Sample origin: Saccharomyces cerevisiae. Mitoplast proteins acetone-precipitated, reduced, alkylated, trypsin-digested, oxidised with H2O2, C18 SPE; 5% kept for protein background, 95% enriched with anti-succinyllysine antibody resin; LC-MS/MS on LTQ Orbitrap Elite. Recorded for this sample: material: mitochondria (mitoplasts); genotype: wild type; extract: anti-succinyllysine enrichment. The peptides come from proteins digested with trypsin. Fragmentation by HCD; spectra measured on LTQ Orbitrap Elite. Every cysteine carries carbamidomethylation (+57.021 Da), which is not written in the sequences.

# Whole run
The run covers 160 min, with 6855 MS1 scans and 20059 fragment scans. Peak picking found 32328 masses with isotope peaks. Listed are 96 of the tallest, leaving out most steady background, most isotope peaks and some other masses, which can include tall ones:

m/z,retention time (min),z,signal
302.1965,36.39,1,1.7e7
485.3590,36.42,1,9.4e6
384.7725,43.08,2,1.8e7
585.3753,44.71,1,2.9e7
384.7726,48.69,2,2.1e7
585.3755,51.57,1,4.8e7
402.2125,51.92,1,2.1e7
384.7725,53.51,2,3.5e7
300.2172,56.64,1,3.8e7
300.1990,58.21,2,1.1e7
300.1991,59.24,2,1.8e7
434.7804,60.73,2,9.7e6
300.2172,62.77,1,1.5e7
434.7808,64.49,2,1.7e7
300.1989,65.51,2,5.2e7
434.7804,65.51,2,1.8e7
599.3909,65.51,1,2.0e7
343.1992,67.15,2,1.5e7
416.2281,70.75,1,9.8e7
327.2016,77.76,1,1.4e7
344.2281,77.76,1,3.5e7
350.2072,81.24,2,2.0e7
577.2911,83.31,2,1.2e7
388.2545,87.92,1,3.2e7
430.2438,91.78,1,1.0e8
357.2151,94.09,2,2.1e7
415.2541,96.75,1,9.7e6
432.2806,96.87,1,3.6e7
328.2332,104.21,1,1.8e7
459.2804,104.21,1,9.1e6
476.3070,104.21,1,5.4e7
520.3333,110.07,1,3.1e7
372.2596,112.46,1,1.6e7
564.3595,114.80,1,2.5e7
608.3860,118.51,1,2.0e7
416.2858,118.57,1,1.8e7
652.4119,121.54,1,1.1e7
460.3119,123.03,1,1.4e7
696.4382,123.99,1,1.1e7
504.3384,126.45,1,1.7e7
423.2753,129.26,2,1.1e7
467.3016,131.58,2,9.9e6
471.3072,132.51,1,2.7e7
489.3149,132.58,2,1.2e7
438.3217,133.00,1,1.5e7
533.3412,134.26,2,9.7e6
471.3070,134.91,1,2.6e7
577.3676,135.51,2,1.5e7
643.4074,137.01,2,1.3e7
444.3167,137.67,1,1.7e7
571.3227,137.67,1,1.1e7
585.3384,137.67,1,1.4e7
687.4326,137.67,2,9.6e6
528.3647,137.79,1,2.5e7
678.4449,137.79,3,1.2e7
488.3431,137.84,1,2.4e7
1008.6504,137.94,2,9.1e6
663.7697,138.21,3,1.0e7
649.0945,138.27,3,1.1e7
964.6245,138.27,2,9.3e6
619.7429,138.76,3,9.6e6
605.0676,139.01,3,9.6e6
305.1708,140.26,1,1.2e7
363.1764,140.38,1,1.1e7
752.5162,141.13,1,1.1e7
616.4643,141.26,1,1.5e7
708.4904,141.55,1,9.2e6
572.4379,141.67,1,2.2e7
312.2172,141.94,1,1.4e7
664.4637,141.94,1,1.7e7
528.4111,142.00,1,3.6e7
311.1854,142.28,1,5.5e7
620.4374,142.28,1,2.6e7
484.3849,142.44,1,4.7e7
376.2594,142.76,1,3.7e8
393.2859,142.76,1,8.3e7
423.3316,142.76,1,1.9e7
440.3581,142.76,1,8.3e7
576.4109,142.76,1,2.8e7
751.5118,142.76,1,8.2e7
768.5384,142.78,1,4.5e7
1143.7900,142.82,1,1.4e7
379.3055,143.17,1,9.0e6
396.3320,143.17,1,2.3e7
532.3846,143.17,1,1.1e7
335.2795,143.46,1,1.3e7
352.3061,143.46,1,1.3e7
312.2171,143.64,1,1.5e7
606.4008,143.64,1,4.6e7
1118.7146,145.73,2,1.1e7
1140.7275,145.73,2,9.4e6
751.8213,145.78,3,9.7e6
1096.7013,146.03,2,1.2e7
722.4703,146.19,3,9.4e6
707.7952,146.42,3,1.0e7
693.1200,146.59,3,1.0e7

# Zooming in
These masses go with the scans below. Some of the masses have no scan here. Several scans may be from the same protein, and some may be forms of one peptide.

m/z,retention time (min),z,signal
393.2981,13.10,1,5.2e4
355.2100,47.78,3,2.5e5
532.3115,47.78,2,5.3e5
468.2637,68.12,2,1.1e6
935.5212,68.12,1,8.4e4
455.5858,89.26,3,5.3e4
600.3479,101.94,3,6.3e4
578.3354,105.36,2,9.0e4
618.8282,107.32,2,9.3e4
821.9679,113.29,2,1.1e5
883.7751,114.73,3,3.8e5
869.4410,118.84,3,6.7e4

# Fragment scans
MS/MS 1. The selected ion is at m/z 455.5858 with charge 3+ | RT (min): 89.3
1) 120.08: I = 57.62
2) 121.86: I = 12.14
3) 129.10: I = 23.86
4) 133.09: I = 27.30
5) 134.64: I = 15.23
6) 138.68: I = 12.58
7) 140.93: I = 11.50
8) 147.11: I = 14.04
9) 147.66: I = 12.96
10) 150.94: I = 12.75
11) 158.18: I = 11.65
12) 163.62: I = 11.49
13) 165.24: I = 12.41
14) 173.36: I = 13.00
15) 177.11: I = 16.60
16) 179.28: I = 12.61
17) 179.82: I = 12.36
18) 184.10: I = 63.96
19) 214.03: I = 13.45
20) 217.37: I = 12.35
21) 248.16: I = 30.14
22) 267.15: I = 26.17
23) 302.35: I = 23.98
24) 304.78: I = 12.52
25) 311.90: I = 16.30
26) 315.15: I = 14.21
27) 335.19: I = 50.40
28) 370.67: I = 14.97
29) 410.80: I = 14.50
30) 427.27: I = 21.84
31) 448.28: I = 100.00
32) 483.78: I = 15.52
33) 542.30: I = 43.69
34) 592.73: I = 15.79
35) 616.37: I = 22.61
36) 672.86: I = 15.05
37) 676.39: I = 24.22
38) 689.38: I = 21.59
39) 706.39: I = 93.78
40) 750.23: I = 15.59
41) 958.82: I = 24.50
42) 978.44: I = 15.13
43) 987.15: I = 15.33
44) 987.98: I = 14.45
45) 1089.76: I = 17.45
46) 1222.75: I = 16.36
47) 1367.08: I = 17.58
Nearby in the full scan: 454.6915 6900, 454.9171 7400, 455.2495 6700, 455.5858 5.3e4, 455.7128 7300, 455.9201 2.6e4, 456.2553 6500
Candidates, best first:
- KQGLDFK(succ)LSTK, firm
Protein: Dihydrolipoyl dehydrogenase, mitochondrial (LPD1, P09624)
Labelled peaks: 120.08 = b2-H2O++ | 129.10 = y1-H2O | 147.11 = y1 | 248.16 = y2 | 335.19 = y3 | 427.27 = b4 | 448.28 = y4 | 542.30 = b5 | 676.39 = y5 | 689.38 = b6

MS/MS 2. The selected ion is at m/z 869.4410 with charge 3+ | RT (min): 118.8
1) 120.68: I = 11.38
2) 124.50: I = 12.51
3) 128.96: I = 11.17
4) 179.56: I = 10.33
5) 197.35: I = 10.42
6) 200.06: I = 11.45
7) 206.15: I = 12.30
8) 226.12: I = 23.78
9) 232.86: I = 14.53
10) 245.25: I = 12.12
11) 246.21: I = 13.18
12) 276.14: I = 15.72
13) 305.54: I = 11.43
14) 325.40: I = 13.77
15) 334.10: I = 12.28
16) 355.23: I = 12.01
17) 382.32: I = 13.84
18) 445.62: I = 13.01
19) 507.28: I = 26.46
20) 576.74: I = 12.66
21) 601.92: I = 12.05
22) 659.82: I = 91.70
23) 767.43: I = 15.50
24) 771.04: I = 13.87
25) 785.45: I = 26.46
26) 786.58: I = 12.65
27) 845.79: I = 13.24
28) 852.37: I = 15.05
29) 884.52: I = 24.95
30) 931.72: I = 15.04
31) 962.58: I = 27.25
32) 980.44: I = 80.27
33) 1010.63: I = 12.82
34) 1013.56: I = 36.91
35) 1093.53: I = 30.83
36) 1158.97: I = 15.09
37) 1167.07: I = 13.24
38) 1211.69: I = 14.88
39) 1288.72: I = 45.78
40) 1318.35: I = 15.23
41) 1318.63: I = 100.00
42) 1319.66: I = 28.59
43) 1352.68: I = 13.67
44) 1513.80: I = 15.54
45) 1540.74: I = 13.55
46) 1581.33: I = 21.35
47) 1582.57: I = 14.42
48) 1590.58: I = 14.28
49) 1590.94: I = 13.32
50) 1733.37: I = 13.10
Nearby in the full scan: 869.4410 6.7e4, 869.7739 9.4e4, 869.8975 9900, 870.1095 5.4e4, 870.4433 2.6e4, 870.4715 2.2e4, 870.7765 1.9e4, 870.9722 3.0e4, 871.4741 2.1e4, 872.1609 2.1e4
Candidates, best first:
- LGSK(succ)VTVVEFQPQIGASM(ox)DGEVAK, good
Protein: Dihydrolipoyl dehydrogenase, mitochondrial (LPD1, P09624)
Labelled peaks: 226.12 = int QP | 276.14 = int FQ | 507.28 = b9++ | 659.82 = y13++ | 767.43 = b7-H2O | 785.45 = b7 | 852.37 = y8 | 884.52 = b8 | 980.44 = y10 | 1013.56 = b9 | 1093.53 = y11 | 1318.63 = y13 | 1513.80 = b13

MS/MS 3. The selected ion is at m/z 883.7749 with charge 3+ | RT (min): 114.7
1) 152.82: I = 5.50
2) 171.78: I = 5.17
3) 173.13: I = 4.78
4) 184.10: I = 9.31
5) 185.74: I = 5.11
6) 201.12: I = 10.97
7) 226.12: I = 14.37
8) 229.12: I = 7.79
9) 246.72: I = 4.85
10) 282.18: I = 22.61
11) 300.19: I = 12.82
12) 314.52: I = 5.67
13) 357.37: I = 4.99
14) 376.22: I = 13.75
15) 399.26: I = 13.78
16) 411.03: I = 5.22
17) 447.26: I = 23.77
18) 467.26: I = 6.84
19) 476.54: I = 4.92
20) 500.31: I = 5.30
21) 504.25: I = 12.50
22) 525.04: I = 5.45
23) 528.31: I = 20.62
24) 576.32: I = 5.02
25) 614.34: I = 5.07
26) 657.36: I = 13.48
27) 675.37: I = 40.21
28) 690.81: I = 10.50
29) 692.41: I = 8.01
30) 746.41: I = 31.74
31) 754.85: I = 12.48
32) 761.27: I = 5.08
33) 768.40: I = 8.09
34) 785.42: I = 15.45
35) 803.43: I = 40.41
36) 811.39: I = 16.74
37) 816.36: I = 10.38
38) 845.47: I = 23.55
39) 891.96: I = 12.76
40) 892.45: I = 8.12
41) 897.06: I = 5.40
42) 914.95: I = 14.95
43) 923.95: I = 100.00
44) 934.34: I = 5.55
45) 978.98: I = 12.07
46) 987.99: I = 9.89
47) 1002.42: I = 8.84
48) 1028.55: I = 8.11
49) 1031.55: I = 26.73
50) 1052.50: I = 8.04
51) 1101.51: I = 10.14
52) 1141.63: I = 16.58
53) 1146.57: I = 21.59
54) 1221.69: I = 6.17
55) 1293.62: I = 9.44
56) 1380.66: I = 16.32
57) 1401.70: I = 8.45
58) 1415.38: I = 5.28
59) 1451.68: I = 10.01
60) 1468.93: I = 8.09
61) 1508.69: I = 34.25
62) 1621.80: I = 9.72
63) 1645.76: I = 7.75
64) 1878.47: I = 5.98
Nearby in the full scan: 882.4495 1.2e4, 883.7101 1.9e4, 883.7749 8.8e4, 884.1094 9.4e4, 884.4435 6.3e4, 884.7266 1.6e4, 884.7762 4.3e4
Candidates, best first:
- VTVVEFQPQIGASM(ox)DGEVAK(succ)ATQK, firm
Protein: Dihydrolipoyl dehydrogenase, mitochondrial (LPD1, P09624)
Labelled peaks: 173.13 = a2 | 201.12 = b2 | 226.12 = int QP | 229.12 = int VE | 282.18 = b3-H2O | 300.19 = b3 | 376.22 = y3 | 399.26 = b4 | 447.26 = y4 | 467.26 = int QPQI | 500.31 = a5 | 504.25 = int VEFQ | 528.31 = b5 | 657.36 = b6-H2O | 675.37 = b6 | 690.81 = y12++ | 746.41 = y6 | 754.85 = y14++ | 785.42 = b7-H2O | 803.43 = b7 | 811.39 = y15++ | 845.47 = y7 | 914.95 = y17-H2O++ | 923.95 = y17++ | 978.98 = y18-H2O++ | 987.99 = y18++ | 1028.55 = b9 | 1031.55 = y9 | 1052.50 = y19-H2O++ | 1141.63 = b10 | 1146.57 = y10 | 1293.62 = y11 | 1380.66 = y12 | 1451.68 = y13 | 1508.69 = y14 | 1621.80 = y15

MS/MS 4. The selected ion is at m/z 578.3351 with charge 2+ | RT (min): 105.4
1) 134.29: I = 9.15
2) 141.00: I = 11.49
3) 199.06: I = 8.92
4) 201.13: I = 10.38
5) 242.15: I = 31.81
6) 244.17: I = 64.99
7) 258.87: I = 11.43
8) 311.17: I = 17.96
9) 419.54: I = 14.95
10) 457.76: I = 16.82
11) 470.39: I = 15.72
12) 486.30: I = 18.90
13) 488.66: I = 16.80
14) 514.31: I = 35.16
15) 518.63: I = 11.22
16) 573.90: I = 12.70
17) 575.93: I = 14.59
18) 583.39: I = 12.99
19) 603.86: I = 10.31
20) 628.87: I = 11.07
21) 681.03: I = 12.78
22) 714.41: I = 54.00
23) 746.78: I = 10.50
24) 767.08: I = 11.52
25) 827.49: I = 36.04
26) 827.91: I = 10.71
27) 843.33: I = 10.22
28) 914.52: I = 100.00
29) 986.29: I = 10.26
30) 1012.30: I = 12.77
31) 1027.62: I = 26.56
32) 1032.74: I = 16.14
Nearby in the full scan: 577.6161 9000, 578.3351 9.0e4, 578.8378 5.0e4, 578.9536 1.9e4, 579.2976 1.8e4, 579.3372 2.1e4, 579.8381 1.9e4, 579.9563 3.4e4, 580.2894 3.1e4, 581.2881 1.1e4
Candidates, best first:
- GALSLK(succ)EIPK, good
Protein: Dihydrolipoyl dehydrogenase, mitochondrial (LPD1, P09624)
Labelled peaks: 201.13 = int LS | 242.15 = b3 | 244.17 = y2 | 311.17 = b4-H2O | 457.76 = y7++ | 486.30 = y4 | 514.31 = y8++ | 714.41 = y5 | 827.49 = y6 | 914.52 = y7 | 1027.62 = y8

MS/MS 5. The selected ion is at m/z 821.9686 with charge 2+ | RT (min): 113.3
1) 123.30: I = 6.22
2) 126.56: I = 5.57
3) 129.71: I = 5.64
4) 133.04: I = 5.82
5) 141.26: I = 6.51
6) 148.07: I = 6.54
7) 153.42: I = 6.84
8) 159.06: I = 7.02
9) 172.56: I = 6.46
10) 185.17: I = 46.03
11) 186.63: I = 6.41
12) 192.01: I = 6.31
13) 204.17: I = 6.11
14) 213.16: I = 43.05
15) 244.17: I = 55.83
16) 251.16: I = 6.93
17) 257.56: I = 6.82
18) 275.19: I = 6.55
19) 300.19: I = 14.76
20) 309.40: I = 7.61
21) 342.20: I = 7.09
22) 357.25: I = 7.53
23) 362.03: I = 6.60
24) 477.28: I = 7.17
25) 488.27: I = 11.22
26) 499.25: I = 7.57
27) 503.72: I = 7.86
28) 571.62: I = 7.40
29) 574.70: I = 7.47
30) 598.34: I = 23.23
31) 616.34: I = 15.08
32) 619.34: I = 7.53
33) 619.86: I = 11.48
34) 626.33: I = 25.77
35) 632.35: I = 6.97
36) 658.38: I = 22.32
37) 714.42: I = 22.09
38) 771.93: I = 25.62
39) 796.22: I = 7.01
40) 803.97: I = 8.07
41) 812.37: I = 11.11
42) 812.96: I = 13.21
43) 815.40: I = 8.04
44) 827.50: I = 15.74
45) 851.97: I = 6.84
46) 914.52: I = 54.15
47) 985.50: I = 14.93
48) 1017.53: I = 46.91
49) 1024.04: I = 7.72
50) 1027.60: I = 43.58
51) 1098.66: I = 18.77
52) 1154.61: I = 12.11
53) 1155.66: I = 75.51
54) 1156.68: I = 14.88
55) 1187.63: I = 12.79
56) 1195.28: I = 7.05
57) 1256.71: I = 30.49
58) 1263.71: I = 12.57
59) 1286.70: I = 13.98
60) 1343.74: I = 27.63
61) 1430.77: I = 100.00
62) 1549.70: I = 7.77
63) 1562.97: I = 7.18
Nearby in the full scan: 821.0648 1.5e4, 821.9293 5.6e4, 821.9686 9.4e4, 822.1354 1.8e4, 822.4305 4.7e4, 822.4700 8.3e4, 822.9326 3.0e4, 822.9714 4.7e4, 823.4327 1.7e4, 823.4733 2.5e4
Against scan 4, the neutral mass is about 487.27 Da heavier. Recurring here: that scan's y2, y5, y6, y7 and y8.
Candidates, best first:
- IVSSTGALSLK(succ)EIPK, firm
Protein: Dihydrolipoyl dehydrogenase, mitochondrial (LPD1, P09624)
Labelled peaks: 185.17 = a2 | 213.16 = b2 | 244.17 = y2 | 300.19 = b3 | 342.20 = int LK(succ) | 357.25 = y3 | 488.27 = b5 | 616.34 = b7 | 619.86 = y11-H2O++ | 714.42 = y5 | 812.96 = precursor-H2O++ | 827.50 = y6 | 914.52 = y7 | 1027.60 = y8 | 1155.66 = y10 | 1256.71 = y11 | 1286.70 = b12 | 1343.74 = y12 | 1430.77 = y13

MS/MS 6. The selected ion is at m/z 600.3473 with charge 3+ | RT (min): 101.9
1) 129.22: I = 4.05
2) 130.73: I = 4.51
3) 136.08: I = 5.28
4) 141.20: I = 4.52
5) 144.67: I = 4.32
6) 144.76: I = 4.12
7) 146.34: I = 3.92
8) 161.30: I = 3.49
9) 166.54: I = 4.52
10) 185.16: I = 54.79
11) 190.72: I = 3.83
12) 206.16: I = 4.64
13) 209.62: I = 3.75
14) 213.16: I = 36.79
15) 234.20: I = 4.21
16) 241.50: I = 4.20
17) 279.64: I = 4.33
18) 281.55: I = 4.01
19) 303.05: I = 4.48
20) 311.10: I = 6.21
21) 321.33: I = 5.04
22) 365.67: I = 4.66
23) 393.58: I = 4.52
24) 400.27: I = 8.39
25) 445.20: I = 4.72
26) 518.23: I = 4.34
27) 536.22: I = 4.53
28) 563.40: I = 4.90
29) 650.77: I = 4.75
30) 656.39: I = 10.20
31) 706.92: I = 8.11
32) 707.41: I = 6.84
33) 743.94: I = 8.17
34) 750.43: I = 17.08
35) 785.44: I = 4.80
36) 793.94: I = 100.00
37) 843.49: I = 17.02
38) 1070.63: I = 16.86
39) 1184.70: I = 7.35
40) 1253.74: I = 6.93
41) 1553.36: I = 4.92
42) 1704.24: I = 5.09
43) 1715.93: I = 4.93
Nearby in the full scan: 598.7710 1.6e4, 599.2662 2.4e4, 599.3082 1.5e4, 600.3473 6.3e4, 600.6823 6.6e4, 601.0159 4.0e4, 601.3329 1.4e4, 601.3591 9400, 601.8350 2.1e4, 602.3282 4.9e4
Relative to scan 5, the neutral mass is about 156.10 Da heavier. Shared peaks include that scan's b2. Shifted by that mass: that scan's y2 to 400.27 (y3 here), y7 to 1070.63 (y8 here).
Candidates, best first:
- IVSSTGALSLK(succ)EIPKR, good
Protein: Dihydrolipoyl dehydrogenase, mitochondrial (LPD1, P09624)
Labelled peaks: 185.16 = a2 | 213.16 = b2 | 400.27 = y3 | 656.39 = y11++ | 706.92 = y12++ | 750.43 = y13++ | 785.44 = y14-NH3++ | 793.94 = y14++ | 843.49 = y15++ | 1070.63 = y8

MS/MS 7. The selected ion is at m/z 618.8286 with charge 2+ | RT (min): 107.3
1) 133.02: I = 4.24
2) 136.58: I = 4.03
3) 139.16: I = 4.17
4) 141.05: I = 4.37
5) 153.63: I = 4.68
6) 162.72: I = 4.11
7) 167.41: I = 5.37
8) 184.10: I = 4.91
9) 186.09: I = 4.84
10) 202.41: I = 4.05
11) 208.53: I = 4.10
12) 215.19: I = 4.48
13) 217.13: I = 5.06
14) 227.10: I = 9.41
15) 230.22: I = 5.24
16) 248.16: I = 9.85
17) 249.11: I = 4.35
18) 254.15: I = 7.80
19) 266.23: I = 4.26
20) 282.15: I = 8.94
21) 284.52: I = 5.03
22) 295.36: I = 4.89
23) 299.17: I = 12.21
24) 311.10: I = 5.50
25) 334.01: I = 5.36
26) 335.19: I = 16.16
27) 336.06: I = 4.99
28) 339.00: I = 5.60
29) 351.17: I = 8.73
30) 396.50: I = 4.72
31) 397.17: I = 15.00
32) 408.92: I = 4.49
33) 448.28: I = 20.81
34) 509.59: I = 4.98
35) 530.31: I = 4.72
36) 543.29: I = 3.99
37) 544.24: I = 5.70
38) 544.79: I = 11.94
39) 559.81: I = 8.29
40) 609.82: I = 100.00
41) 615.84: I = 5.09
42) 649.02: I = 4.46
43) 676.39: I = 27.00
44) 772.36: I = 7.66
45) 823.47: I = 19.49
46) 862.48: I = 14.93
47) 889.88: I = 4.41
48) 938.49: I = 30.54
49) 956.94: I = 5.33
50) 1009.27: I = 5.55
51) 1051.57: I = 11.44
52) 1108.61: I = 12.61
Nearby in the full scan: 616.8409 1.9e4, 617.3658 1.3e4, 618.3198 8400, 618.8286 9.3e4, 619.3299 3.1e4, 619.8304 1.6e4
Against scan 1, this peptide measures about 128.09 Da lighter. Shared peaks include that scan's y2, y3, y4 and y5. Moved by the same mass: that scan's b4 to 299.17 (b3 here).
Candidates, best first:
- QGLDFK(succ)LSTK, firm
Protein: Dihydrolipoyl dehydrogenase, mitochondrial (LPD1, P09624)
Labelled peaks: 186.09 = b2 | 248.16 = y2 | 282.15 = b3-NH3 | 299.17 = b3 | 335.19 = y3 | 397.17 = b4-NH3 | 448.28 = y4 | 544.24 = b5-NH3 | 609.82 = precursor-H2O++ | 676.39 = y5 | 772.36 = b6-NH3 | 823.47 = y6 | 938.49 = y7 | 1051.57 = y8 | 1108.61 = y9

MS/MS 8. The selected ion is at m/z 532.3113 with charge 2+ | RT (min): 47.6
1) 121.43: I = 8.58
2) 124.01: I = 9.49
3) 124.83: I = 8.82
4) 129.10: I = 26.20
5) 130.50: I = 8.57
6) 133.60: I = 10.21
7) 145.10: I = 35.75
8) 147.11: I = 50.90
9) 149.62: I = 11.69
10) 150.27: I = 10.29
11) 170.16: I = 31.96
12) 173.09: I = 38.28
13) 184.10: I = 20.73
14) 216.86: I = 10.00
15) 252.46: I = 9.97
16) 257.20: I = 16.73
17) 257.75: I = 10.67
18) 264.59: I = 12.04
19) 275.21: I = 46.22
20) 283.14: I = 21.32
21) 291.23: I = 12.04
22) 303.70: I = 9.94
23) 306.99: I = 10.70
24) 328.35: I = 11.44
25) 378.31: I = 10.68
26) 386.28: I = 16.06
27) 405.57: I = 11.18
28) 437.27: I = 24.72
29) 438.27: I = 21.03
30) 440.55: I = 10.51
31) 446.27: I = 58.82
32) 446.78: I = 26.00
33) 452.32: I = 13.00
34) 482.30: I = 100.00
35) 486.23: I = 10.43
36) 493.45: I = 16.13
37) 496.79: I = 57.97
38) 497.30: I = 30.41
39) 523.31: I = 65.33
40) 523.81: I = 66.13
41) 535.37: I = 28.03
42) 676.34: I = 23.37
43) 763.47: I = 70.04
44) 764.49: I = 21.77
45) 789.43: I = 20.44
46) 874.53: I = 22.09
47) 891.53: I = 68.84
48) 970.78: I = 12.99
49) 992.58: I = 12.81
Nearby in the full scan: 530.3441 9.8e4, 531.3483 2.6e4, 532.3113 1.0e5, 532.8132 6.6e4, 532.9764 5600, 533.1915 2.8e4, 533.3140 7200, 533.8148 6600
Candidates, best first:
- ATQK(succ)FLKK, firm
Protein: Dihydrolipoyl dehydrogenase, mitochondrial (LPD1, P09624)
Labelled peaks: 129.10 = y1-H2O | 145.10 = a2 | 147.11 = y1 | 173.09 = b2 | 257.20 = y2-H2O | 275.21 = y2 | 283.14 = b3-H2O | 446.27 = y6++ | 496.79 = y7++ | 523.31 = precursor-H2O++ | 523.81 = precursor-H2O++ M+1 | 535.37 = y4 | 676.34 = b5 | 763.47 = y5 | 891.53 = y6 | 992.58 = y7

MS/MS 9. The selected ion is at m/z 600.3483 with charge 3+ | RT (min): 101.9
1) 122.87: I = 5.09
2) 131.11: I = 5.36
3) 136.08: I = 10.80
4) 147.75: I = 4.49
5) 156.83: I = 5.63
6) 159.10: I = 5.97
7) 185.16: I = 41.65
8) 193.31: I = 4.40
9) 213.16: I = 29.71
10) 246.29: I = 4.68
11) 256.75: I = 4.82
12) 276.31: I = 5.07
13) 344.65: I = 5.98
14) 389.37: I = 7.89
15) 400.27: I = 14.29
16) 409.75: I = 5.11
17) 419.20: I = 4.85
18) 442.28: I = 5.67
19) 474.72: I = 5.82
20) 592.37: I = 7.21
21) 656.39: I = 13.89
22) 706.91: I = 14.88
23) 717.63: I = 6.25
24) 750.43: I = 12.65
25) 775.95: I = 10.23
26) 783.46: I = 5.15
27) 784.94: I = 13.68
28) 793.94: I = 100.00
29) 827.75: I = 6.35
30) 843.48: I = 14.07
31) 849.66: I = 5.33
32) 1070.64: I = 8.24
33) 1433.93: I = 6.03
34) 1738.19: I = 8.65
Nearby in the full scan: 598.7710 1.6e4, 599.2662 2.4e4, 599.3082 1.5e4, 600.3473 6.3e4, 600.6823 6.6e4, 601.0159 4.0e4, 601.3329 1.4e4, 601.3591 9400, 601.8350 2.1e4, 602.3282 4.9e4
The same precursor as scan 6 and at about the same time. The peaks in common include scan 6's b2, y3, y8, y11++, y12++, y13++, y14++ and y15++.
Candidates, best first:
- IVSSTGALSLK(succ)EIPKR, firm
Protein: Dihydrolipoyl dehydrogenase, mitochondrial (LPD1, P09624)
Labelled peaks: 185.16 = a2 | 213.16 = b2 | 400.27 = y3 | 592.37 = y9++ | 656.39 = y11++ | 706.91 = y12++ | 750.43 = y13++ | 784.94 = y14-H2O++ | 793.94 = y14++ | 843.48 = y15++ | 1070.64 = y8

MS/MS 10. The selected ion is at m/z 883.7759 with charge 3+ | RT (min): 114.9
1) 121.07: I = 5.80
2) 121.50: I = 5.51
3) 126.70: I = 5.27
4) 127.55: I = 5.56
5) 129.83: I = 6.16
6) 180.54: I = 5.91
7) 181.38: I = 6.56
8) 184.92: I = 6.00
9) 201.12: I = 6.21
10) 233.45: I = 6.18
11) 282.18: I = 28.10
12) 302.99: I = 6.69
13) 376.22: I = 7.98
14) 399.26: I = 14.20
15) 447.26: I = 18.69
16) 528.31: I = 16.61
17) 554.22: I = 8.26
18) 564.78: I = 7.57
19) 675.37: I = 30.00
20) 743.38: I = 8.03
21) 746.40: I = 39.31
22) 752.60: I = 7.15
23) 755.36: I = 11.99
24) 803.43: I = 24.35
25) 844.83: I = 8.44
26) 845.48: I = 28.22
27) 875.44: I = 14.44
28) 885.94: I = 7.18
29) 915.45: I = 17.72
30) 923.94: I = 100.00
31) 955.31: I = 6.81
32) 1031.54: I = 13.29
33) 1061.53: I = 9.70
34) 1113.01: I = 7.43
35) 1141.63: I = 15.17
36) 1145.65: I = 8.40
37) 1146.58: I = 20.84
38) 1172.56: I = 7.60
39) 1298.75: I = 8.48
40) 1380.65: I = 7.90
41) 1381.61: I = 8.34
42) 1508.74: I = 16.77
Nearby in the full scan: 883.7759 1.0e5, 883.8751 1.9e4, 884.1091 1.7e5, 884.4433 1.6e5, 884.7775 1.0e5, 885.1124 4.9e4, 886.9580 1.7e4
The same precursor as scan 3 and at about the same time. The peaks in common include that scan's y3, y4, y6, y7, y9, y10, y12 and y17++.
Candidates, best first:
- VTVVEFQPQIGASM(ox)DGEVAK(succ)ATQK, firm
Protein: Dihydrolipoyl dehydrogenase, mitochondrial (LPD1, P09624)
Labelled peaks: 201.12 = b2 | 282.18 = b3-H2O | 376.22 = y3 | 399.26 = b4 | 447.26 = y4 | 528.31 = b5 | 564.78 = y10-H2O++ | 675.37 = b6 | 746.40 = y6 | 803.43 = b7 | 845.48 = y7 | 915.45 = y17-NH3++ | 923.94 = y17++ | 1031.54 = y9 | 1061.53 = y19++ | 1141.63 = b10 | 1146.58 = y10 | 1380.65 = y12

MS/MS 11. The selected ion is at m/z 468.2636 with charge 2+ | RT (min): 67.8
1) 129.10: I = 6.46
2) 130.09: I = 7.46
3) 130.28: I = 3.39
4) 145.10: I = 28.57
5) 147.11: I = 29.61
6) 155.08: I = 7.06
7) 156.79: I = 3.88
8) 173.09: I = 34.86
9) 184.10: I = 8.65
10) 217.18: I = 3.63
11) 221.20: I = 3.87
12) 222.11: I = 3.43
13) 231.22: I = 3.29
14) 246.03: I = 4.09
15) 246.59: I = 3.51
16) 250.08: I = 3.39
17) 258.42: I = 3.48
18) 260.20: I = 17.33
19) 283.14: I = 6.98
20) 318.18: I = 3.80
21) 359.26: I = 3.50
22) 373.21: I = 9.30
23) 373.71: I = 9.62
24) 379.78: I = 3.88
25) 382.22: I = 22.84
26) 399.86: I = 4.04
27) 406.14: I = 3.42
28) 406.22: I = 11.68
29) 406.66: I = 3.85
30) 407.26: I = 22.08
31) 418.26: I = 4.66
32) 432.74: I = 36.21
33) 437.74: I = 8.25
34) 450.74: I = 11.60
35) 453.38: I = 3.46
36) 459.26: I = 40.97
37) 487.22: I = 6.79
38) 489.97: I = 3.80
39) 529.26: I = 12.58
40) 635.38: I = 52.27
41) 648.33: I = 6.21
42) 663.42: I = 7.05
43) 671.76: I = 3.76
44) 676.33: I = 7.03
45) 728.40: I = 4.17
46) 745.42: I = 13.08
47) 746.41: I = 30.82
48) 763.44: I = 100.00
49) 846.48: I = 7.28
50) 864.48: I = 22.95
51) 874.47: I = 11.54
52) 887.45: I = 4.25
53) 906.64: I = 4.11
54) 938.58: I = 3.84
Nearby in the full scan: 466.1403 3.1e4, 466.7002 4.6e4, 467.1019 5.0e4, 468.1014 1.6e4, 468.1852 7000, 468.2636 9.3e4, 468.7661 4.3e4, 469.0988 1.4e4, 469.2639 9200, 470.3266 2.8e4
Compared with scan 8, this peptide measures about 128.10 Da lighter. Shared peaks include scan 8's b2, b5 and y1. Shifted by that mass, divided by the ion's charge: scan 8's y4 to 407.26 (y3 here), y5 to 635.38 (y4 here), y6 to 763.44 (y5 here), y6++ to 382.22 (y5++ here), y7 to 864.48 (y6 here).
Candidates, best first:
- ATQK(succ)FLK, firm
Protein: Dihydrolipoyl dehydrogenase, mitochondrial (LPD1, P09624)
Labelled peaks: 129.10 = y1-H2O | 130.09 = y1-NH3 | 145.10 = a2 | 147.11 = y1 | 155.08 = b2-H2O | 173.09 = b2 | 260.20 = y2 | 283.14 = b3-H2O | 373.71 = y5-NH3++ | 382.22 = y5++ | 407.26 = y3 | 432.74 = y6++ | 459.26 = precursor-H2O++ | 529.26 = b4 | 635.38 = y4 | 648.33 = a5 | 676.33 = b5 | 746.41 = y5-NH3 | 763.44 = y5 | 864.48 = y6

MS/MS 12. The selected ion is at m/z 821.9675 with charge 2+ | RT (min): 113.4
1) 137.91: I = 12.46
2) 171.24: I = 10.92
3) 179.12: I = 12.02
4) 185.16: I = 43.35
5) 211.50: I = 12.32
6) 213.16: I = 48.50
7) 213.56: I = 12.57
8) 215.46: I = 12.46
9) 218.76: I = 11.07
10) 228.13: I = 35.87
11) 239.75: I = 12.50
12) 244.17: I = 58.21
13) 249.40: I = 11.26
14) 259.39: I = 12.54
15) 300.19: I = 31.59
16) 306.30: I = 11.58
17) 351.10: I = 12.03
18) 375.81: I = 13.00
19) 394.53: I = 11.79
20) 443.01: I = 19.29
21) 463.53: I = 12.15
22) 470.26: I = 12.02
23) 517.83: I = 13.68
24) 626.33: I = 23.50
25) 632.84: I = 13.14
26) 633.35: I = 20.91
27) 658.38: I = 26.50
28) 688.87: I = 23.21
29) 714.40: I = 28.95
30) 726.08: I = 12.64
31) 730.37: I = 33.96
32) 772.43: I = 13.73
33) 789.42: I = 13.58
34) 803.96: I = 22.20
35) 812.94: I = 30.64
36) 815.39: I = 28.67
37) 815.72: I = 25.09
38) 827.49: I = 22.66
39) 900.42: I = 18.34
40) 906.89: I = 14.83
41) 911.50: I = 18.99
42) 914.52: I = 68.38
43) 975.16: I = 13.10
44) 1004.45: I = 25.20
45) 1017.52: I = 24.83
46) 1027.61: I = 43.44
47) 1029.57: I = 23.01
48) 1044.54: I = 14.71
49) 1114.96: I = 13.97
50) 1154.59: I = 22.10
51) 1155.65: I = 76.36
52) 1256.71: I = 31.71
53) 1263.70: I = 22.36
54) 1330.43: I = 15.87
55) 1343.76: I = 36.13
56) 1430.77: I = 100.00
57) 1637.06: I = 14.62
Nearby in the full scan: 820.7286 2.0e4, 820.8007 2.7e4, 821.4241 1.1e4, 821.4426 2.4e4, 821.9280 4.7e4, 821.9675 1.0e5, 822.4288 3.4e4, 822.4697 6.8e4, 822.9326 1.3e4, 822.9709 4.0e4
Same precursor as scan 5 and at about the same time. Recurring here: that scan's y5, y6, y7, y8, y10, y11, y12 and y13.
Candidates, best first:
- IVSSTGALSLK(succ)EIPK, firm
Protein: Dihydrolipoyl dehydrogenase, mitochondrial (LPD1, P09624)
Labelled peaks: 185.16 = a2 | 213.16 = b2 | 244.17 = y2 | 300.19 = b3 | 470.26 = b5-H2O | 714.40 = y5 | 827.49 = y6 | 914.52 = y7 | 1027.61 = y8 | 1155.65 = y10 | 1256.71 = y11 | 1343.76 = y12 | 1430.77 = y13

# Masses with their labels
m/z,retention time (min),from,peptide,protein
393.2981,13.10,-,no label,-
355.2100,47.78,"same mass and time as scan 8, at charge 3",ATQK(succ)FLKK,LPD1
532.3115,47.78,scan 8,ATQK(succ)FLKK,LPD1
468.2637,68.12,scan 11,ATQK(succ)FLK,LPD1
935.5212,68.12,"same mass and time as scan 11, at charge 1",ATQK(succ)FLK,LPD1
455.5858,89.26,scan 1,KQGLDFK(succ)LSTK,LPD1
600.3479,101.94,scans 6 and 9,IVSSTGALSLK(succ)EIPKR,LPD1
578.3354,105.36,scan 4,GALSLK(succ)EIPK,LPD1
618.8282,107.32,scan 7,QGLDFK(succ)LSTK,LPD1
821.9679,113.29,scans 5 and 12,IVSSTGALSLK(succ)EIPK,LPD1
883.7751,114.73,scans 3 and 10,VTVVEFQPQIGASM(ox)DGEVAK(succ)ATQK,LPD1
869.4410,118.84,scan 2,LGSK(succ)VTVVEFQPQIGASM(ox)DGEVAK,LPD1

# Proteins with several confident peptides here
- Scans 1, 2, 3, 4, 5, 6, 7, 8, 9, 10, 11 and 12: 9 peptides of Dihydrolipoyl dehydrogenase, mitochondrial (LPD1, P09624). These scans cover residues 191-206 and 226-267 of its 499 residues.